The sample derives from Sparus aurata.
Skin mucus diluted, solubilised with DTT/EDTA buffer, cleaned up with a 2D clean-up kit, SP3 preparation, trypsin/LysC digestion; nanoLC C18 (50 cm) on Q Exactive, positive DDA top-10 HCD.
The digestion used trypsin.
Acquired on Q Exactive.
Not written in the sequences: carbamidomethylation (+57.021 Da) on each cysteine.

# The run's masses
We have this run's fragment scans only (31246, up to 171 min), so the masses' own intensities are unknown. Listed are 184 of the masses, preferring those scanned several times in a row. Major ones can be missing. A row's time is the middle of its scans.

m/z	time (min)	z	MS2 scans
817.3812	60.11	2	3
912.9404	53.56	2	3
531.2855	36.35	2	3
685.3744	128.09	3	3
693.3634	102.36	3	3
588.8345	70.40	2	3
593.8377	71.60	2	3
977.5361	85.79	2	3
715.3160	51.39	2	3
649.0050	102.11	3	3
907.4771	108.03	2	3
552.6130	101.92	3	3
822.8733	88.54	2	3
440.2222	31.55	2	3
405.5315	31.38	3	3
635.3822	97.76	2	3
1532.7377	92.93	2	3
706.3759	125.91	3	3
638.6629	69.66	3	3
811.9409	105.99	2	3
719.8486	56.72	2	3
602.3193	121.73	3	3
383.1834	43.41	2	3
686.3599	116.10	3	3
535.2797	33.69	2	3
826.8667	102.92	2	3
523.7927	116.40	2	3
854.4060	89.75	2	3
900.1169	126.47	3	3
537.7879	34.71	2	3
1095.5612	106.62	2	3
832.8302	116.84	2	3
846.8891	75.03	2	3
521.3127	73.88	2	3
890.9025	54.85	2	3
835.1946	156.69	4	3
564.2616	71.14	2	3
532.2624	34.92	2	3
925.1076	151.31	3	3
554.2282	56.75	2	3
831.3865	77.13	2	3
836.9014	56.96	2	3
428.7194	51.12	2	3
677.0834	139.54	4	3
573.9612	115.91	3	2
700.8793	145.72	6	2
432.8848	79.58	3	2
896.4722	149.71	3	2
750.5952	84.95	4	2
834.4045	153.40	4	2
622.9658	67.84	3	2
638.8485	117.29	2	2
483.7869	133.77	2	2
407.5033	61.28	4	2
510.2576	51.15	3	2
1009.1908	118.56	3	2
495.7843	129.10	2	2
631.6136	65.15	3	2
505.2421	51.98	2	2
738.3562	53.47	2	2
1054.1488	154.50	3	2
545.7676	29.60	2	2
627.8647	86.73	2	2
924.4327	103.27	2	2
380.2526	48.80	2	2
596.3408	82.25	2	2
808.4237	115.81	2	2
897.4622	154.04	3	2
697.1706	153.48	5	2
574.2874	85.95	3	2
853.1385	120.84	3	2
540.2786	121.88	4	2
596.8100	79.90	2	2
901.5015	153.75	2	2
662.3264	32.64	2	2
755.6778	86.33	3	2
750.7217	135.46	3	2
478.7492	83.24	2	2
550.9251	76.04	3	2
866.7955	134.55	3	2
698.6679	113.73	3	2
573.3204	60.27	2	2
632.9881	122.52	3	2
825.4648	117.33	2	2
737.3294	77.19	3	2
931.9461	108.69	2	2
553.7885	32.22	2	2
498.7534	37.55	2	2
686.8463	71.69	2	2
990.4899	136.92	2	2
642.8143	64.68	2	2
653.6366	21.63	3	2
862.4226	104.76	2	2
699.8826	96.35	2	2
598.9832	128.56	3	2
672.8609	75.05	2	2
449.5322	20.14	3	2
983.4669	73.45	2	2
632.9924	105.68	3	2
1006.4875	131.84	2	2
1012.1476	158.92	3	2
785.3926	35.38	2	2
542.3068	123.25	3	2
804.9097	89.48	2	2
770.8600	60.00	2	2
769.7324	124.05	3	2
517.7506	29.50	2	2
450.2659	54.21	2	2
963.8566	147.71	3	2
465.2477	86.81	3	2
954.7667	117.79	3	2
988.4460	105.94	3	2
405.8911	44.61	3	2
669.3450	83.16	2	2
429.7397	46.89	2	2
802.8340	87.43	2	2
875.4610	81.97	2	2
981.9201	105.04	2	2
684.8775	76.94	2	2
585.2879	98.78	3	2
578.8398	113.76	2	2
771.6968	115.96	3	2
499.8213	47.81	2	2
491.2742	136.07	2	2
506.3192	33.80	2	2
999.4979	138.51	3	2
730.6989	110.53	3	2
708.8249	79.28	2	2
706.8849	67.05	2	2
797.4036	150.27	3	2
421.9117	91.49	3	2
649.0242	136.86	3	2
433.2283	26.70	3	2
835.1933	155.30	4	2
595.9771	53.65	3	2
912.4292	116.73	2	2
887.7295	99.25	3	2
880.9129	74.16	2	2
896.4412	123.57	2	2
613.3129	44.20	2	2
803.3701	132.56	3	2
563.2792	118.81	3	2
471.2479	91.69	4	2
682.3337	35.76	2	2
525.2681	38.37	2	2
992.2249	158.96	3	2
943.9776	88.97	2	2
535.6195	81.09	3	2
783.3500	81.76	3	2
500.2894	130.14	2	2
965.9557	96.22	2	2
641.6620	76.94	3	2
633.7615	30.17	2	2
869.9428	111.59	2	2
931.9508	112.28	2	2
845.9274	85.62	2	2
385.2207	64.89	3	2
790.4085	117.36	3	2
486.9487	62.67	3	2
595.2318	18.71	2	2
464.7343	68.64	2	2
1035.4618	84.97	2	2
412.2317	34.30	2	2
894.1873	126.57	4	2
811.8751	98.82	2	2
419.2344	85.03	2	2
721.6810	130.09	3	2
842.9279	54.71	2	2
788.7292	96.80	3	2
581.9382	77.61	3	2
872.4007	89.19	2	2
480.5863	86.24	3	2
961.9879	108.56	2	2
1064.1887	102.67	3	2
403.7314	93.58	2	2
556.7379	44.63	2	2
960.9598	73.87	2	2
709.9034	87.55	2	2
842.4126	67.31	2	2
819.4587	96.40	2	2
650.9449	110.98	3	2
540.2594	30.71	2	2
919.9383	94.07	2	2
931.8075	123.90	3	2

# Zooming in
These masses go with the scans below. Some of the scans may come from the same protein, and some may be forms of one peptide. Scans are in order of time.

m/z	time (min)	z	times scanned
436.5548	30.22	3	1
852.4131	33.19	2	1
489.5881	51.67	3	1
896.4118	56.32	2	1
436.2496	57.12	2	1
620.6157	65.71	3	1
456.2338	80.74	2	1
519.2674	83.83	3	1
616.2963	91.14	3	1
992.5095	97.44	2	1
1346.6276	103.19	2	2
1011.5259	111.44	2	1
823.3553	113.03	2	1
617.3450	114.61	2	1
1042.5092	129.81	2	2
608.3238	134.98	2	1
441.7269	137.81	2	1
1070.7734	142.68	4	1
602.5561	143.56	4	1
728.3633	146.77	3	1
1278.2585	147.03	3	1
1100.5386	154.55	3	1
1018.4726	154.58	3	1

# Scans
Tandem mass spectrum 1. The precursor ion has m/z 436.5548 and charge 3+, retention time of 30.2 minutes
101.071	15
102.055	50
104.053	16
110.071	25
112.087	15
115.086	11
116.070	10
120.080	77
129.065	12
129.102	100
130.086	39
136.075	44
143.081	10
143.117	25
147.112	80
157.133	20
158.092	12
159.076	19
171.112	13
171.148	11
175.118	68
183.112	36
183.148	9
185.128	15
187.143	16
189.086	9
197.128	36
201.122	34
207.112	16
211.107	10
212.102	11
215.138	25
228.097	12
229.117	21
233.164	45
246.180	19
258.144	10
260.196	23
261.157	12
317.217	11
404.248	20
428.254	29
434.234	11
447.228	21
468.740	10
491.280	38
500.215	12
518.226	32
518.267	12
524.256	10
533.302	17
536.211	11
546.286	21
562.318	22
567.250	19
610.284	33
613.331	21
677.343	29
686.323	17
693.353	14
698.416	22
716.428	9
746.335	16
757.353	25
Best hit: KMEEIDASSAVK 99%
Matched peaks:
147.112 → y1
246.180 → y2
317.217 → y3
404.248 → y4
491.280 → y5
562.318 → y6
677.343 → y7
518.226 → b4
746.335 → b6
129.102 → y1-H2O
130.086 → y1-NH3
500.215 → b4-H2O
258.144 → internal-SAV
102.055 → imm E
104.053 → imm M

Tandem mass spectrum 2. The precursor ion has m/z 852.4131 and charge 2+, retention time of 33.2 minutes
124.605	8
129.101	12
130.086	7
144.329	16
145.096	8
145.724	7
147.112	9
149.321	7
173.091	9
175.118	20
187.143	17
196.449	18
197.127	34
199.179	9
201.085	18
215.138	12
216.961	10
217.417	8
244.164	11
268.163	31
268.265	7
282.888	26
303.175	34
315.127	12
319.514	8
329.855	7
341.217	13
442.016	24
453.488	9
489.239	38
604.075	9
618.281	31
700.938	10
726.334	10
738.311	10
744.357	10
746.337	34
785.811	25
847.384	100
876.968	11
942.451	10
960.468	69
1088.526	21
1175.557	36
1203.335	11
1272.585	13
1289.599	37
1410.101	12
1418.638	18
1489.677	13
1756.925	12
Best hit: LTAENSQLTQEGEQR 99%
Matched peaks:
175.118 → y1
303.175 → y2
489.239 → y4
618.281 → y5
746.337 → y6
847.384 → y7
960.468 → y8
1088.526 → y9
1175.557 → y10
1289.599 → y11
1418.638 → y12
1489.677 → y13
215.138 → b2
942.451 → y8-H2O
197.127 → b2-H2O
268.163 → b3-H2O
726.334 → b7-H2O
187.143 → a2
145.096 → internal-TA-CO
173.091 → internal-TA
201.085 → internal-AE
315.127 → internal-AEN

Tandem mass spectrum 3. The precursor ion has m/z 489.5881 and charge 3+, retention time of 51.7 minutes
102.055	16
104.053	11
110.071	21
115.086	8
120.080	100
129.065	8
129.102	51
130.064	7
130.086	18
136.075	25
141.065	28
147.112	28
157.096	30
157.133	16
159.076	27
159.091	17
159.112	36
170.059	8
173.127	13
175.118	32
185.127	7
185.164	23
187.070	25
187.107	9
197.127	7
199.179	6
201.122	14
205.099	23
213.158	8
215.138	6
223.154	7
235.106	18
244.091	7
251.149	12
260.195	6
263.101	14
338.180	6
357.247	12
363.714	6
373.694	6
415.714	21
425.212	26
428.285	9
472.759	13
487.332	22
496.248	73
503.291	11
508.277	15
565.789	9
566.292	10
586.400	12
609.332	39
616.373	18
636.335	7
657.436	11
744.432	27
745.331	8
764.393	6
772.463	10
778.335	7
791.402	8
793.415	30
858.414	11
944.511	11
Best hit: DKKEDELLASYR 99%
Matched peaks:
175.118 → y1
338.180 → y2
425.212 → y3
496.248 → y4
609.332 → y5
745.331 → b6
858.414 → b7
102.055 → imm E
136.075 → imm Y

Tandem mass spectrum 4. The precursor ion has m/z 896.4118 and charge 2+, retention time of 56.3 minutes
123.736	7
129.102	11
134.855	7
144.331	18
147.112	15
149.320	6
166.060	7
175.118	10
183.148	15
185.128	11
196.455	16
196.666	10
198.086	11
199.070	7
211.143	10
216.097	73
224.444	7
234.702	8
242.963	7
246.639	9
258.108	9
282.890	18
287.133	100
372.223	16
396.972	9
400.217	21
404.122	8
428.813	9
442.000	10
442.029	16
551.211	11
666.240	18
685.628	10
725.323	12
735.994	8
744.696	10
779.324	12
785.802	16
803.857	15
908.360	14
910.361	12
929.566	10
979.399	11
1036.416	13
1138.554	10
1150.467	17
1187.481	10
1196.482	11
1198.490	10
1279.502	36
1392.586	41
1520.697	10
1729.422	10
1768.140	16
Best hit: SQAIIENGAEIDCEDK 90%
Matched peaks:
147.112 → y1
551.211 → y4
666.240 → y5
779.324 → y6
908.360 → y7
979.399 → y8
1036.416 → y9
1150.467 → y10
1279.502 → y11
1392.586 → y12
216.097 → b2
287.133 → b3
400.217 → b4
129.102 → y1-H2O
198.086 → b2-H2O
199.070 → b2-NH3
372.223 → a4
185.128 → internal-AI
258.108 → internal-GAE

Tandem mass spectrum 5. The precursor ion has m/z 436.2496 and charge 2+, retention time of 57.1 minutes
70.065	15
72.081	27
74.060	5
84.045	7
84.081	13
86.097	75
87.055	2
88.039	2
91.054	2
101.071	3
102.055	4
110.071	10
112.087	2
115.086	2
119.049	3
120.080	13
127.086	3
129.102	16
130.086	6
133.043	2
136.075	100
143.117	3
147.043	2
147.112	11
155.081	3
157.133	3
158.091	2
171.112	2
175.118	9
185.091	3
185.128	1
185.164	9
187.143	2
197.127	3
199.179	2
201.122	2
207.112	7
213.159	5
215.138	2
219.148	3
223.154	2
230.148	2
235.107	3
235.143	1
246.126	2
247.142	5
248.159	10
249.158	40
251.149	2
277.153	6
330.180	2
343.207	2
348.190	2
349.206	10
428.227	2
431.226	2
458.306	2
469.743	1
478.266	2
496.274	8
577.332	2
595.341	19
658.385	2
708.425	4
Best hit: YIVFTTK 99%
Matched peaks:
147.112 → y1
248.159 → y2
349.206 → y3
496.274 → y4
595.341 → y5
708.425 → y6
277.153 → b2
129.102 → y1-H2O
130.086 → y1-NH3
230.148 → y2-H2O
478.266 → y4-H2O
577.332 → y5-H2O
249.158 → a2
185.164 → internal-IV-CO
213.159 → internal-IV
219.148 → internal-VF-CO
247.142 → internal-VF
330.180 → internal-VFT-H2O
348.190 → internal-VFT
72.081 → imm V
74.060 → imm T
84.081 → imm K-NH3
86.097 → imm L/I
120.080 → imm F
136.075 → imm Y

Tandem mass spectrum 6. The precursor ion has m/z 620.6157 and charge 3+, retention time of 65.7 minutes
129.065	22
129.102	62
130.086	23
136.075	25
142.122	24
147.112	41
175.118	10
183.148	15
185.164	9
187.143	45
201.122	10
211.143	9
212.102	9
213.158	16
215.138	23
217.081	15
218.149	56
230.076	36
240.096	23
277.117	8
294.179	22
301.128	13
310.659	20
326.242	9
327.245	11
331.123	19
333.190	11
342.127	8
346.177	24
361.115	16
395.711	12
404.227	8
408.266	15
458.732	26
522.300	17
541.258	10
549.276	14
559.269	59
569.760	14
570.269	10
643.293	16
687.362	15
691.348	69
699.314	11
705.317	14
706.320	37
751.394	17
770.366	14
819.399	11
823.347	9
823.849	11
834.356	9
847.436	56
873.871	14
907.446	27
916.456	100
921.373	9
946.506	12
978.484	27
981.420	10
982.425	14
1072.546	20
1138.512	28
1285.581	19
Best hit: ITDNMFCAGYKPEDAK 99%
Matched peaks:
147.112 → y1
218.149 → y2
559.269 → y5
687.362 → y6
907.446 → y8
978.484 → y9
1138.512 → y10
569.760 → y10 2+
1285.581 → y11
643.293 → y11 2+
823.347 → y14 2+
873.871 → y15 2+
215.138 → b2
129.102 → y1-H2O
130.086 → y1-NH3
201.122 → y2-NH3
541.258 → y5-H2O
187.143 → a2
331.123 → internal-TDN
342.127 → internal-PED
361.115 → internal-DNM
136.075 → imm Y
823.849 → y14 2+ isotope
Likely also present: HVSPAGAAVGVPLTEEEAK/3 at m/z 621.33, with b6 549.276, b8 691.348, y6 706.320, y7 819.399, b10 847.436, y8 916.456, b11 946.506, y10 1072.546

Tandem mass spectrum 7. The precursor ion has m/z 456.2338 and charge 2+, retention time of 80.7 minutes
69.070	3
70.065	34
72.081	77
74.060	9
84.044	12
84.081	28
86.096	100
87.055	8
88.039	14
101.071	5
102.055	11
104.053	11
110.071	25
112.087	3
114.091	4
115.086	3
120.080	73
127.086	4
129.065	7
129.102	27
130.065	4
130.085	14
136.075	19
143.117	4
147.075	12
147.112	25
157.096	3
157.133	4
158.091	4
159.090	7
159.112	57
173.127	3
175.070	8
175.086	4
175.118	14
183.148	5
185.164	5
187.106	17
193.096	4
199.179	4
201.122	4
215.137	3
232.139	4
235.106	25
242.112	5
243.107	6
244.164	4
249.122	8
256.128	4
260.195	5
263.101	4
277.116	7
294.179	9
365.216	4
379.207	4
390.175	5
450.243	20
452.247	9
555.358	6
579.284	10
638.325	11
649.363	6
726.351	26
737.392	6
Best hit: SSVWSAFK 99%
Matched peaks:
147.112 → y1
294.179 → y2
365.216 → y3
452.247 → y4
638.325 → y5
737.392 → y6
175.070 → b2
129.102 → y1-H2O
130.085 → y1-NH3
256.128 → b3-H2O
147.075 → a2
72.081 → imm V
84.081 → imm K-NH3
120.080 → imm F
159.090 → imm W

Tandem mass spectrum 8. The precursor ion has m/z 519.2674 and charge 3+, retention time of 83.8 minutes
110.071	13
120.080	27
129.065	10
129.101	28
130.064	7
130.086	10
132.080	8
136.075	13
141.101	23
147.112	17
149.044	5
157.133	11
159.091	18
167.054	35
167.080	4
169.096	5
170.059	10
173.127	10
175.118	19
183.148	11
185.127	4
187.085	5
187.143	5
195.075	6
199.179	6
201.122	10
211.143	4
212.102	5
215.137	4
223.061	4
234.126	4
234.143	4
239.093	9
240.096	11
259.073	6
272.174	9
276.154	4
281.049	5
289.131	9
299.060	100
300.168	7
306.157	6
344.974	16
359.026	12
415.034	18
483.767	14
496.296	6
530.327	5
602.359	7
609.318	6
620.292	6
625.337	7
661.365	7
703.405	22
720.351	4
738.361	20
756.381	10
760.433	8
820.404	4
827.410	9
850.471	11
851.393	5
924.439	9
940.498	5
Best hit: EQEAGVLAMEALHR as its M+2 isotope 90%
Matched peaks:
175.118 → y1
496.296 → y4
625.337 → y5
756.381 → y6
827.410 → y7
940.498 → y8
738.361 → y6-H2O
240.096 → b2-H2O
110.071 → imm H

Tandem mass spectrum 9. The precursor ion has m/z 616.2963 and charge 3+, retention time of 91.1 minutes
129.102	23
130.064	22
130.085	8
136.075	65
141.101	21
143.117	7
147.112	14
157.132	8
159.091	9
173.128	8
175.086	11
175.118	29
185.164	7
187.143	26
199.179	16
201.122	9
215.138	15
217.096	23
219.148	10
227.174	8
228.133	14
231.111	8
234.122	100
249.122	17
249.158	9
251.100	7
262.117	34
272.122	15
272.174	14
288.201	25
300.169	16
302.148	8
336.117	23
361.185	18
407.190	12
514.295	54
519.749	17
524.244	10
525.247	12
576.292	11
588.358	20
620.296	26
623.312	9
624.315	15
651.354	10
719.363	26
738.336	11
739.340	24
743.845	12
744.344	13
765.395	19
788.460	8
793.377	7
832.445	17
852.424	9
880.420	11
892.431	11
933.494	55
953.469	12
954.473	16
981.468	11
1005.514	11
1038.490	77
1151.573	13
Best hit: NFVGDYIGTDNHPEIR 99%
Matched peaks:
175.118 → y1
288.201 → y2
514.295 → y4
651.354 → y5
765.395 → y6
880.420 → y7
981.468 → y8
1038.490 → y9
519.749 → y9 2+
1151.573 → y10
576.292 → y10 2+
743.845 → y13 2+
793.377 → y14 2+
262.117 → b2
361.185 → b3
234.122 → a2
272.122 → internal-VGD
336.117 → internal-GDY
136.075 → imm Y
744.344 → y13 2+ isotope

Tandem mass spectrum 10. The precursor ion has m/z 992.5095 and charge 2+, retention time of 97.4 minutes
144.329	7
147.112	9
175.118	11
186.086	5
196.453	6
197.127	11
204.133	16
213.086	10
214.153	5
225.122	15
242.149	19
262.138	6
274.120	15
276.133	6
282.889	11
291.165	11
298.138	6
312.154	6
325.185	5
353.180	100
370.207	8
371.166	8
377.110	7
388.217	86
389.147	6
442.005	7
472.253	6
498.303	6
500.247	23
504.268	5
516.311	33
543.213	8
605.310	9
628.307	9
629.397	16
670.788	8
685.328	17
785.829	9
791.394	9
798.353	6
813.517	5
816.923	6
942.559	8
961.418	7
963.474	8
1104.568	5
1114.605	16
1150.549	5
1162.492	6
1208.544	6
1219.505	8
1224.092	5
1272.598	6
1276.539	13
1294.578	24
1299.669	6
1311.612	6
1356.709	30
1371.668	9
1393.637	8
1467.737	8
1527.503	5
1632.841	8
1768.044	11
Best hit: (pyro)-QIQFQGGQGDEAILKPSGK 99%
Matched peaks:
147.112 → y1
204.133 → y2
291.165 → y3
388.217 → y4
516.311 → y5
629.397 → y6
813.517 → y8
942.559 → y9
1114.605 → y11
1356.709 → y14
225.122 → b2
353.180 → b3
500.247 → b4
628.307 → b5
685.328 → b6
370.207 → y4-H2O
498.303 → y5-H2O
1467.737 → y15-NH3
197.127 → a2
325.185 → a3
472.253 → a4
186.086 → internal-QG
214.153 → internal-IQ-CO
242.149 → internal-IQ
276.133 → internal-QF
371.166 → internal-QGGQ

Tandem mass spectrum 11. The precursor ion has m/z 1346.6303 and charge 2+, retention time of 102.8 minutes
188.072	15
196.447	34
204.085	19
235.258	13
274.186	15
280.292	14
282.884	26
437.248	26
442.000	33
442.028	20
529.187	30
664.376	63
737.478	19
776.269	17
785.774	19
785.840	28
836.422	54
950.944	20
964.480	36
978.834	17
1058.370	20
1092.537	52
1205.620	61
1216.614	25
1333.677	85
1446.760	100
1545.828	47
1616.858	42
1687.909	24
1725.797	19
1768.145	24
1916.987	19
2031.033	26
Best hit: SGCDGADNGGNAAVLQLQQGDQVYVR 90%
Matched peaks:
274.186 → y2
437.248 → y3
664.376 → y5
836.422 → y7
964.480 → y8
1092.537 → y9
1205.620 → y10
1333.677 → y11
1446.760 → y12
1545.828 → y13
1616.858 → y14
1687.909 → y15

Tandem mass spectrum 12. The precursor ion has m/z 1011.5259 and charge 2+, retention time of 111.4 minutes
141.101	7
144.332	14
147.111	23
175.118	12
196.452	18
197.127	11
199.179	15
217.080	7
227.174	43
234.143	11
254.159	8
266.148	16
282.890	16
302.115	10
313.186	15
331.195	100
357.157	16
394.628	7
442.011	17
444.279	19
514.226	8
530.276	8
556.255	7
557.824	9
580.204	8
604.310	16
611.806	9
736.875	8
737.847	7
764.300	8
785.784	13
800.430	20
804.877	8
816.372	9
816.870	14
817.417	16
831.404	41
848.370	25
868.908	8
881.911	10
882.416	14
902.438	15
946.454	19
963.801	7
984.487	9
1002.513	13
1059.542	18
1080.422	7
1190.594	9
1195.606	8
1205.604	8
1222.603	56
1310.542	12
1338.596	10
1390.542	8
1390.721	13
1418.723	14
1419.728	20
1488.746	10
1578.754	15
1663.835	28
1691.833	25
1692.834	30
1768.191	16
Best hit: RPVTFTDEIYPVCLPSK 99%
Matched peaks:
147.111 → y1
234.143 → y2
331.195 → y3
444.279 → y4
604.310 → y5
800.430 → y7
254.159 → b2
817.417 → b7
946.454 → b8
1059.542 → b9
530.276 → b9 2+
1222.603 → b10
611.806 → b10 2+
1418.723 → b12
1578.754 → b13
1691.833 → b14
313.186 → y3-H2O
1390.721 → a12
1663.835 → a14
1002.513 → p-H2O 2+
197.127 → internal-PV
217.080 → internal-TD
357.157 → internal-PVC
1419.728 → b12 isotope
1692.834 → b14 isotope

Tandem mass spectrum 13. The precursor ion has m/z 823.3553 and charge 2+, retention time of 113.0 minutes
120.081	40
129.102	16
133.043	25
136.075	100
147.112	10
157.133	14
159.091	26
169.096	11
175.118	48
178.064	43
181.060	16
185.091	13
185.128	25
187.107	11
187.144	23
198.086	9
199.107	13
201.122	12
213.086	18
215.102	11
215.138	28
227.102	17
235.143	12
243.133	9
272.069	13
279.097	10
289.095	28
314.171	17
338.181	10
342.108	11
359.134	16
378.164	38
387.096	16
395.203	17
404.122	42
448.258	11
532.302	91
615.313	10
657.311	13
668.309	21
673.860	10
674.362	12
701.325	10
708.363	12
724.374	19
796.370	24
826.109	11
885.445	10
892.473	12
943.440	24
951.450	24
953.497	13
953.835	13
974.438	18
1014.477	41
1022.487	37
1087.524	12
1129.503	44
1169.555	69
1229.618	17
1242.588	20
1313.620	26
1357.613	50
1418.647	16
Best hit: CQDLDAFQSWGYR 99%
Matched peaks:
175.118 → y1
338.181 → y2
395.203 → y3
668.309 → y5
796.370 → y6
943.440 → y7
1014.477 → y8
1129.503 → y9
1242.588 → y10
1357.613 → y11
289.095 → b2
404.122 → b3
272.069 → b2-NH3
387.096 → b3-NH3
133.043 → a1
120.081 → imm F
136.075 → imm Y
159.091 → imm W

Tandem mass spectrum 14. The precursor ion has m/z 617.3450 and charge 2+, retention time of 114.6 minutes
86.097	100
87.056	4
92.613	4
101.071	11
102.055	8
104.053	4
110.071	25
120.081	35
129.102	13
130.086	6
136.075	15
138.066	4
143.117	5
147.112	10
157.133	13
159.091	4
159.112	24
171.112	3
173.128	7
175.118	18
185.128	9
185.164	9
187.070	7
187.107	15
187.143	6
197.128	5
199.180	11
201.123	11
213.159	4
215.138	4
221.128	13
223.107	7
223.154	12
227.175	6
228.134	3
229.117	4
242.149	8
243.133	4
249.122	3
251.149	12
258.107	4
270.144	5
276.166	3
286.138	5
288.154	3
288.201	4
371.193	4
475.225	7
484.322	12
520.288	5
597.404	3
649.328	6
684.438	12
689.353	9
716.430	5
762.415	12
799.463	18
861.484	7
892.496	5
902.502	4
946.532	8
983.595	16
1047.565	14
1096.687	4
Best hit: SVTFDSLPVLR 99%
Matched peaks:
175.118 → y1
288.201 → y2
484.322 → y4
597.404 → y5
684.438 → y6
799.463 → y7
946.532 → y8
187.107 → b2
288.154 → b3
270.144 → b3-H2O
159.112 → a2
173.128 → internal-VT-CO
185.164 → internal-VL-CO
197.128 → internal-PV
201.123 → internal-VT
213.159 → internal-VL
221.128 → internal-TF-CO
249.122 → internal-TF
86.097 → imm L/I
120.081 → imm F

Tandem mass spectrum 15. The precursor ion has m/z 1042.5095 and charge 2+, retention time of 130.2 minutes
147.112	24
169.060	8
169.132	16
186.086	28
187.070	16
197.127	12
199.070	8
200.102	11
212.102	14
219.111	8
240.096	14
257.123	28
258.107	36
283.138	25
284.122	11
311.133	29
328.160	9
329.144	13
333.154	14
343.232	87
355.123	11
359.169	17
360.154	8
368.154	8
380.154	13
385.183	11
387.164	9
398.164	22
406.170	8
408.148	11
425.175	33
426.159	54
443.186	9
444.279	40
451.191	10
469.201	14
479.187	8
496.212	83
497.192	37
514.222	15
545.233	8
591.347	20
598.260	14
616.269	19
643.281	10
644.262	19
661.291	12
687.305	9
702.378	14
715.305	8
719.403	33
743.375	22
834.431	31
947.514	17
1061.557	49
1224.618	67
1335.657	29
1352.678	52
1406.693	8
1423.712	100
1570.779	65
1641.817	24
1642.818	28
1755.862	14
Best hit: EGAANAFAQYNLDQFTPVK 99%
Matched peaks:
147.112 → y1
343.232 → y3
444.279 → y4
591.347 → y5
719.403 → y6
834.431 → y7
947.514 → y8
1061.557 → y9
1224.618 → y10
1352.678 → y11
1423.712 → y12
1570.779 → y13
1641.817 → y14
1755.862 → y15
187.070 → b2
258.107 → b3
329.144 → b4
443.186 → b5
514.222 → b6
661.291 → b7
702.378 → y6-NH3
1335.657 → y11-NH3
1406.693 → y12-NH3
169.060 → b2-H2O
240.096 → b3-H2O
311.133 → b4-H2O
425.175 → b5-H2O
426.159 → b5-NH3
496.212 → b6-H2O
497.192 → b6-NH3
643.281 → b7-H2O
644.262 → b7-NH3
715.305 → b8-NH3
169.132 → internal-PV-CO
186.086 → internal-AN
197.127 → internal-PV
200.102 → internal-AQ
219.111 → internal-AF
257.123 → internal-AAN
328.160 → internal-AANA
333.154 → internal-NAF
406.170 → internal-QYN
1642.818 → y14 isotope

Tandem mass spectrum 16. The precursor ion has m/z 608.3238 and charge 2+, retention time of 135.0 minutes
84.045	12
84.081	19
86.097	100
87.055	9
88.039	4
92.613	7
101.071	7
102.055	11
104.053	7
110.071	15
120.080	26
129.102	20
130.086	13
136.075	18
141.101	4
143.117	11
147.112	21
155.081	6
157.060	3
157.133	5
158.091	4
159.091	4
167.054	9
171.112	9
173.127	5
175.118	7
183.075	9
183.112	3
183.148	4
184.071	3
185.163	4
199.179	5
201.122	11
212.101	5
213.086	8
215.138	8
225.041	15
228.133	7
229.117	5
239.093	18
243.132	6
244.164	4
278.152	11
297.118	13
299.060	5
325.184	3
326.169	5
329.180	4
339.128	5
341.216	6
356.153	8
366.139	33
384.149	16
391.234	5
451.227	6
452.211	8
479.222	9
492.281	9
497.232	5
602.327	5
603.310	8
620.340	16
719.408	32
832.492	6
Best hit: (pyro)-QANSLVQTLMK 99%
Matched peaks:
147.112 → y1
278.152 → y2
391.234 → y3
492.281 → y4
620.340 → y5
719.408 → y6
832.492 → y7
183.075 → b2
297.118 → b3
384.149 → b4
497.232 → b5
129.102 → y1-H2O
130.086 → y1-NH3
602.327 → y5-H2O
603.310 → y5-NH3
366.139 → b4-H2O
479.222 → b5-H2O
84.045 → a1
155.081 → a2
356.153 → a4
173.127 → internal-SL-CO
183.112 → internal-SL-H2O
201.122 → internal-SL
215.138 → internal-TL
228.133 → internal-VQ
329.180 → internal-VQT
341.216 → internal-LVQ
84.081 → imm K-NH3
86.097 → imm L/I
87.055 → imm N
101.071 → imm Q
104.053 → imm M

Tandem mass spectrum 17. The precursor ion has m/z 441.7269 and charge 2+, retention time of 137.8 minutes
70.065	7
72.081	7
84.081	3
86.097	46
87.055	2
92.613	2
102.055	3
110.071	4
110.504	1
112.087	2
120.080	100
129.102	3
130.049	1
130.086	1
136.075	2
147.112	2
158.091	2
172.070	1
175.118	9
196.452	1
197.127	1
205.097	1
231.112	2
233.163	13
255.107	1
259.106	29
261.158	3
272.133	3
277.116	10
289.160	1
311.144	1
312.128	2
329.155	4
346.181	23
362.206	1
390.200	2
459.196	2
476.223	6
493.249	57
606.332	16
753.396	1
Best hit: (ac)-SFLFGNR 99%
Matched peaks:
175.118 → y1
289.160 → y2
346.181 → y3
493.249 → y4
606.332 → y5
753.396 → y6
130.049 → b1
277.116 → b2
390.200 → b3
158.091 → y1-NH3
272.133 → y2-NH3
329.155 → y3-NH3
476.223 → y4-NH3
259.106 → b2-H2O
102.055 → a1
362.206 → a3
172.070 → internal-GN
205.097 → internal-FG
233.163 → internal-FL-CO
261.158 → internal-FL
86.097 → imm L/I
87.055 → imm N
112.087 → imm R-NH3
120.080 → imm F

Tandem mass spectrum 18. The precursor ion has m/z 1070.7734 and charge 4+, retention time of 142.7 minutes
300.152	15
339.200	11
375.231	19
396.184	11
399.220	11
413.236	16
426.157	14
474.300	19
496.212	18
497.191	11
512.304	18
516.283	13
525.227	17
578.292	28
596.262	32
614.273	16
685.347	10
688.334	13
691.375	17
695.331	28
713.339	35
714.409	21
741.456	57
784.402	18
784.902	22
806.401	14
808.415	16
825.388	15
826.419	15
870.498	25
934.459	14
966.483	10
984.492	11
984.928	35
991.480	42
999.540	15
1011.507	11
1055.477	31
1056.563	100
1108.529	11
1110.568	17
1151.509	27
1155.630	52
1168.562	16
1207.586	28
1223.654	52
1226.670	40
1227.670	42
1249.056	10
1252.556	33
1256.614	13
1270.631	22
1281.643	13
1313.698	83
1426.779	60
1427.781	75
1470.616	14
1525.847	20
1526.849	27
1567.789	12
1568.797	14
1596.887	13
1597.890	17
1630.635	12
Best hit: EGAANAFAQYNLDQFTPVKVEGYEEQVLITEHGDLGNGR 60%
Matched peaks:
516.283 → y5
688.334 → y7
825.388 → y8
1055.477 → y10
1168.562 → y11
1281.643 → y12
426.157 → b5-NH3
496.212 → b6-H2O
497.191 → b6-NH3
Likely also present: EGGLGEAVLSAVGEEPGIVVTR/2 at m/z 1070.07, with y3 375.231, y4 474.300, b7 614.273, b8 713.339, y7 741.456, b9 826.419, y8 870.498, b11 984.492, y9 999.540, y10 1056.563, y11 1155.630, y12 1226.670, y13 1313.698, y14 1426.779, y15 1525.847, y16 1596.887

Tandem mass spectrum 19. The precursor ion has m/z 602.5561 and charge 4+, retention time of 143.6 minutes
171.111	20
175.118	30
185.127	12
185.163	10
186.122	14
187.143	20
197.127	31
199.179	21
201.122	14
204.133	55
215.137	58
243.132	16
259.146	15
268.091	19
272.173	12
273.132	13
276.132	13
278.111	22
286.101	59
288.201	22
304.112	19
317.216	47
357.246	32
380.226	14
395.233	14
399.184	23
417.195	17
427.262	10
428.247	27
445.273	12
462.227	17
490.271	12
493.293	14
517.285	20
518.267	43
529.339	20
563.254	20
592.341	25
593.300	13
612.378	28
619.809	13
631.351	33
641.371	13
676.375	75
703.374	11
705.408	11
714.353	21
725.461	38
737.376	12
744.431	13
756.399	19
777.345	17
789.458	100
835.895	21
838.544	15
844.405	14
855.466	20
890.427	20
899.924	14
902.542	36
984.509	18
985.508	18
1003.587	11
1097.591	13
Best hit: QGVLHLLNSVHMDQDQFQLGK 90%
Matched peaks:
204.133 → y2
317.216 → y3
445.273 → y4
592.341 → y5
844.405 → b15 2+
186.122 → y2-H2O
427.262 → y4-H2O
428.247 → y4-NH3
703.374 → y6-NH3
380.226 → b4-H2O
517.285 → b5-H2O
518.267 → b5-NH3
259.146 → b5-H2O 2+
631.351 → b6-NH3
744.431 → b7-NH3
714.353 → b13-NH3 2+
835.895 → b15-NH3 2+
899.924 → b16-NH3 2+

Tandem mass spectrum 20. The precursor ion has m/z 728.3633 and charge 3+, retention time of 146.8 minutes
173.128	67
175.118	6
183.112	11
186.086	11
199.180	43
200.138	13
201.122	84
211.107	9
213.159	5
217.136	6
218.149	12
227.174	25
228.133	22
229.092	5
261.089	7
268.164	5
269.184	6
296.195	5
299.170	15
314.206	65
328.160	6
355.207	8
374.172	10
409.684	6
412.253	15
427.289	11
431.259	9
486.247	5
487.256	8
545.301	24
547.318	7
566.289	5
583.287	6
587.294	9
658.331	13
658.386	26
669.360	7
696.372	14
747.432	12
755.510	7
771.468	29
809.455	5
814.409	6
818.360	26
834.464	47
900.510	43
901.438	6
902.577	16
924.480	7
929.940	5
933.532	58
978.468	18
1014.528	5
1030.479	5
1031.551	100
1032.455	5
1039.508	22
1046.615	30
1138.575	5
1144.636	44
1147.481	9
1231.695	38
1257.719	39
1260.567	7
Best hit: LNPPGLMSILDDVCATMHAK 99%
Matched peaks:
218.149 → y2
355.207 → y3
486.247 → y4
587.294 → y5
658.331 → y6
818.360 → y7
409.684 → y7 2+
1032.455 → y9
1147.481 → y10
1260.567 → y11
929.940 → y17 2+
978.468 → y18 2+
228.133 → b2
201.122 → y2-NH3
211.107 → b2-NH3
200.138 → a2
268.164 → internal-PGL
296.195 → internal-SIL-H2O
314.206 → internal-SIL
583.287 → internal-PPGLMS

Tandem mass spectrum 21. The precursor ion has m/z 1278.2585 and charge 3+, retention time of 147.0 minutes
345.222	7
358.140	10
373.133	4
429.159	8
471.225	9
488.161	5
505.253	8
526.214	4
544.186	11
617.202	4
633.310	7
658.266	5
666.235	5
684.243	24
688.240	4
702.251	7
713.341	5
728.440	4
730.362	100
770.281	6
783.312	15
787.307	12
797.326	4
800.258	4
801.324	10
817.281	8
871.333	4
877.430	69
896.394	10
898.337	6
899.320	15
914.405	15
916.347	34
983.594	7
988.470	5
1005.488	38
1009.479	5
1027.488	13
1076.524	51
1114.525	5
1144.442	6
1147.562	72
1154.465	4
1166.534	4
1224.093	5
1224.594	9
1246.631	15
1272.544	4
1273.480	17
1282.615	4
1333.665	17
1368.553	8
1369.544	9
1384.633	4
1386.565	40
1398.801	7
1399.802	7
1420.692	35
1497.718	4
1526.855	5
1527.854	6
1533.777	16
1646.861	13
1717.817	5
Best hit: VAEDENEEPMEIPSEDDGTVLLSSVAAQFPGACGLR 99%
Matched peaks:
345.222 → y3
505.253 → y4
633.310 → y6
730.362 → y7
877.430 → y8
1005.488 → y9
1076.524 → y10
1147.562 → y11
1246.631 → y12
1333.665 → y13
1420.692 → y14
1533.777 → y15
1646.861 → y16
1224.093 → y24 2+
658.266 → b6
787.307 → b7
916.347 → b8
1144.442 → b10
1273.480 → b11
1386.565 → b12
713.341 → y7-NH3
988.470 → y9-NH3
526.214 → b5-H2O
770.281 → b7-NH3
898.337 → b8-H2O
899.320 → b8-NH3
1368.553 → b12-H2O
1369.544 → b12-NH3
358.140 → internal-EPM
373.133 → internal-ENE
429.159 → internal-PSED
471.225 → internal-PMEI
488.161 → internal-EDEN
544.186 → internal-PSEDD
1224.594 → y24 2+ isotope

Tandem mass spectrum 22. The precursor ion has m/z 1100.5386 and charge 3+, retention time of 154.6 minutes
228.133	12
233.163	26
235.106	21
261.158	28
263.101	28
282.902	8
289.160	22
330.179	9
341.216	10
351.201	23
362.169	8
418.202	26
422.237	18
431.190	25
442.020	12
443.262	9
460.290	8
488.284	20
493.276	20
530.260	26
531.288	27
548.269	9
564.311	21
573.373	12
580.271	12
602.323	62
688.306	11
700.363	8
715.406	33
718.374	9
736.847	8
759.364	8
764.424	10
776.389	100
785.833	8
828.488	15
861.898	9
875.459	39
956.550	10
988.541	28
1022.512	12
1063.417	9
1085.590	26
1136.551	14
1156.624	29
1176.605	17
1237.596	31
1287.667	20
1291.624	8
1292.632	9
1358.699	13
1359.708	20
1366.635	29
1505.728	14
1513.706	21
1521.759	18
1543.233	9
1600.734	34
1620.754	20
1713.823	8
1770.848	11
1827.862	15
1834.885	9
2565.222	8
Best hit: DFVSVVAMGGNYLLNVGANSDGMIVPVFEER 90%
Matched peaks:
580.271 → y4
776.389 → y6
875.459 → y7
988.541 → y8
1176.605 → y10
1291.624 → y11
1620.754 → y15
263.101 → b2
362.169 → b3
548.269 → b5
718.374 → b7
759.364 → y6-NH3
431.190 → b4-H2O
530.260 → b5-H2O
700.363 → b7-H2O
235.106 → a2
228.133 → internal-VGA
341.216 → internal-LLN
443.262 → internal-VPVF
1292.632 → y11 isotope
Likely also present: LFIGGLSFETNEESLAAAFGK/2 at m/z 1101.06, with b2 261.158, y3 351.201, y4 422.237, b5 488.284, y5 493.276, y6 564.311, y8 764.424, y10 1022.512, y11 1136.551, y12 1237.596, y13 1366.635, y14 1513.706, y15 1600.734, y16 1713.823, y17 1770.848, y18 1827.862

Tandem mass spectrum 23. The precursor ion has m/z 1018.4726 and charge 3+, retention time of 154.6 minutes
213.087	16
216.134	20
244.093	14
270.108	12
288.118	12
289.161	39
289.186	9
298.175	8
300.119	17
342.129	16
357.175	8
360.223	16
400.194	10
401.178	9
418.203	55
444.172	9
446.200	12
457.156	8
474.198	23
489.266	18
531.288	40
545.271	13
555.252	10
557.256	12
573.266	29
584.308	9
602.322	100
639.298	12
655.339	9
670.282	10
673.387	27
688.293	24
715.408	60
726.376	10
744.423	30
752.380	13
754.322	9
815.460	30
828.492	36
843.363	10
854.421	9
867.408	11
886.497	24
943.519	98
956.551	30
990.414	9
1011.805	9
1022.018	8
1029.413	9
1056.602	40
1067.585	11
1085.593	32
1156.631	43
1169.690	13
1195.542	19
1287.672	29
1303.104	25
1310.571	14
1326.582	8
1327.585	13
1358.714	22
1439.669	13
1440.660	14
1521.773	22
Best hit: STCKPNM(ox)SDLGQSLCAMAEQLIALENR 85% / STCKP(ox)NMSDLGQSLCAMAEQLIALENR 5%
The site of the modification is ambiguous.
Matched peaks, taking the likeliest candidate:
289.161 → y2
418.203 → y3
531.288 → y4
602.322 → y5
715.408 → y6
828.492 → y7
956.551 → y8
1085.593 → y9
1156.631 → y10
1287.672 → y11
1358.714 → y12
400.194 → y3-H2O
401.178 → y3-NH3
584.308 → y5-H2O
1067.585 → y9-H2O
357.175 → internal-LEN

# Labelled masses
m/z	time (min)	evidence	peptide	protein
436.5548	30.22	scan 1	KMEEIDASSAVK	TARDBP
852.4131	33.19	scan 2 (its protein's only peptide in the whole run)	LTAENSQLTQEGEQR	Si:ch211-220f16.2 (A0A671XRT6) (rests on one peptide)
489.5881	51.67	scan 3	DKKEDELLASYR	Prothrombin (A0A671UFW5)
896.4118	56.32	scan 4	SQAIIENGAEIDCEDK	ANKRD28
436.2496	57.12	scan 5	YIVFTTK	FUCA1
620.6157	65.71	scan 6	ITDNMFCAGYKPEDAK	Prothrombin (A0A671UFW5)
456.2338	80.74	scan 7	SSVWSAFK	DNAJC13
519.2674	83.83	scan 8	EQEAGVLAMEALHR as its M+2 isotope	BTAF1
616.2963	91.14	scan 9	NFVGDYIGTDNHPEIR	myo1eb
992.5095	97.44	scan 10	(pyro)-QIQFQGGQGDEAILKPSGK	myo1eb
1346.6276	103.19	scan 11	SGCDGADNGGNAAVLQLQQGDQVYVR	C1q domain-containing protein (A0A671W0M6)
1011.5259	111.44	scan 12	RPVTFTDEIYPVCLPSK	Prothrombin (A0A671UFW5)
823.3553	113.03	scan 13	CQDLDAFQSWGYR	FUCA1
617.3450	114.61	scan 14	SVTFDSLPVLR	ANKRD28
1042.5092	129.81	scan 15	EGAANAFAQYNLDQFTPVK	CAPZA2
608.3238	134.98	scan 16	(pyro)-QANSLVQTLMK	myo1eb
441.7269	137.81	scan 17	(ac)-SFLFGNR	MOB kinase activator 1Bb (A0A671VEH1)
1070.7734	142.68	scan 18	EGAANAFAQYNLDQFTPVKVEGYEEQVLITEHGDLGNGR (uncertain)	CAPZA2, if the peptide is right
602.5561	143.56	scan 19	QGVLHLLNSVHMDQDQFQLGK	myo1eb
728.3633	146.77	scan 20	LNPPGLMSILDDVCATMHAK	myo1eb
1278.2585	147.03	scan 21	VAEDENEEPMEIPSEDDGTVLLSSVAAQFPGACGLR	a variant or close relative of TARDBP
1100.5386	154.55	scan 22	DFVSVVAMGGNYLLNVGANSDGMIVPVFEER	FUCA1
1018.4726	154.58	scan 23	STCKPNM(ox)SDLGQSLCAMAEQLIALENR (site uncertain)	C1q domain-containing protein (A0A671W0M6)

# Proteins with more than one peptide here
- Scans 1 and 21: 2 peptides of TAR DNA-binding protein 43 (TARDBP, A0A671WC67) or of its close relatives.
- Scans 3, 6 and 12: 3 peptides of Prothrombin (f2, A0A671UFW5). These scans cover residues 356-367, 477-493 and 550-565 of its 633 residues.
- Scans 4 and 14: 2 peptides of Ankyrin repeat domain 28 (ANKRD28, A0A671UT61). These scans cover residues 326-341 and 1014-1024 of its 1056 residues.
- Scans 5, 13 and 22: 3 peptides of Alpha-L-fucosidase (FUCA1, A0A671U1Y4). These scans cover residues 123-129, 288-300 and 317-347 of its 458 residues.
- Scans 9, 10, 16, 19 and 20: 5 peptides of Osteoclast-stimulating factor 1 (myo1eb, A0A671UE07). These scans cover residues 452-471, 566-576, 651-671, 738-753 and 894-912 of its 1109 residues.
- Scans 11 and 23: 2 peptides of C1q domain-containing protein (LOC115590224, A0A671W0M6). These scans cover residues 9-35 and 146-171 of its 193 residues.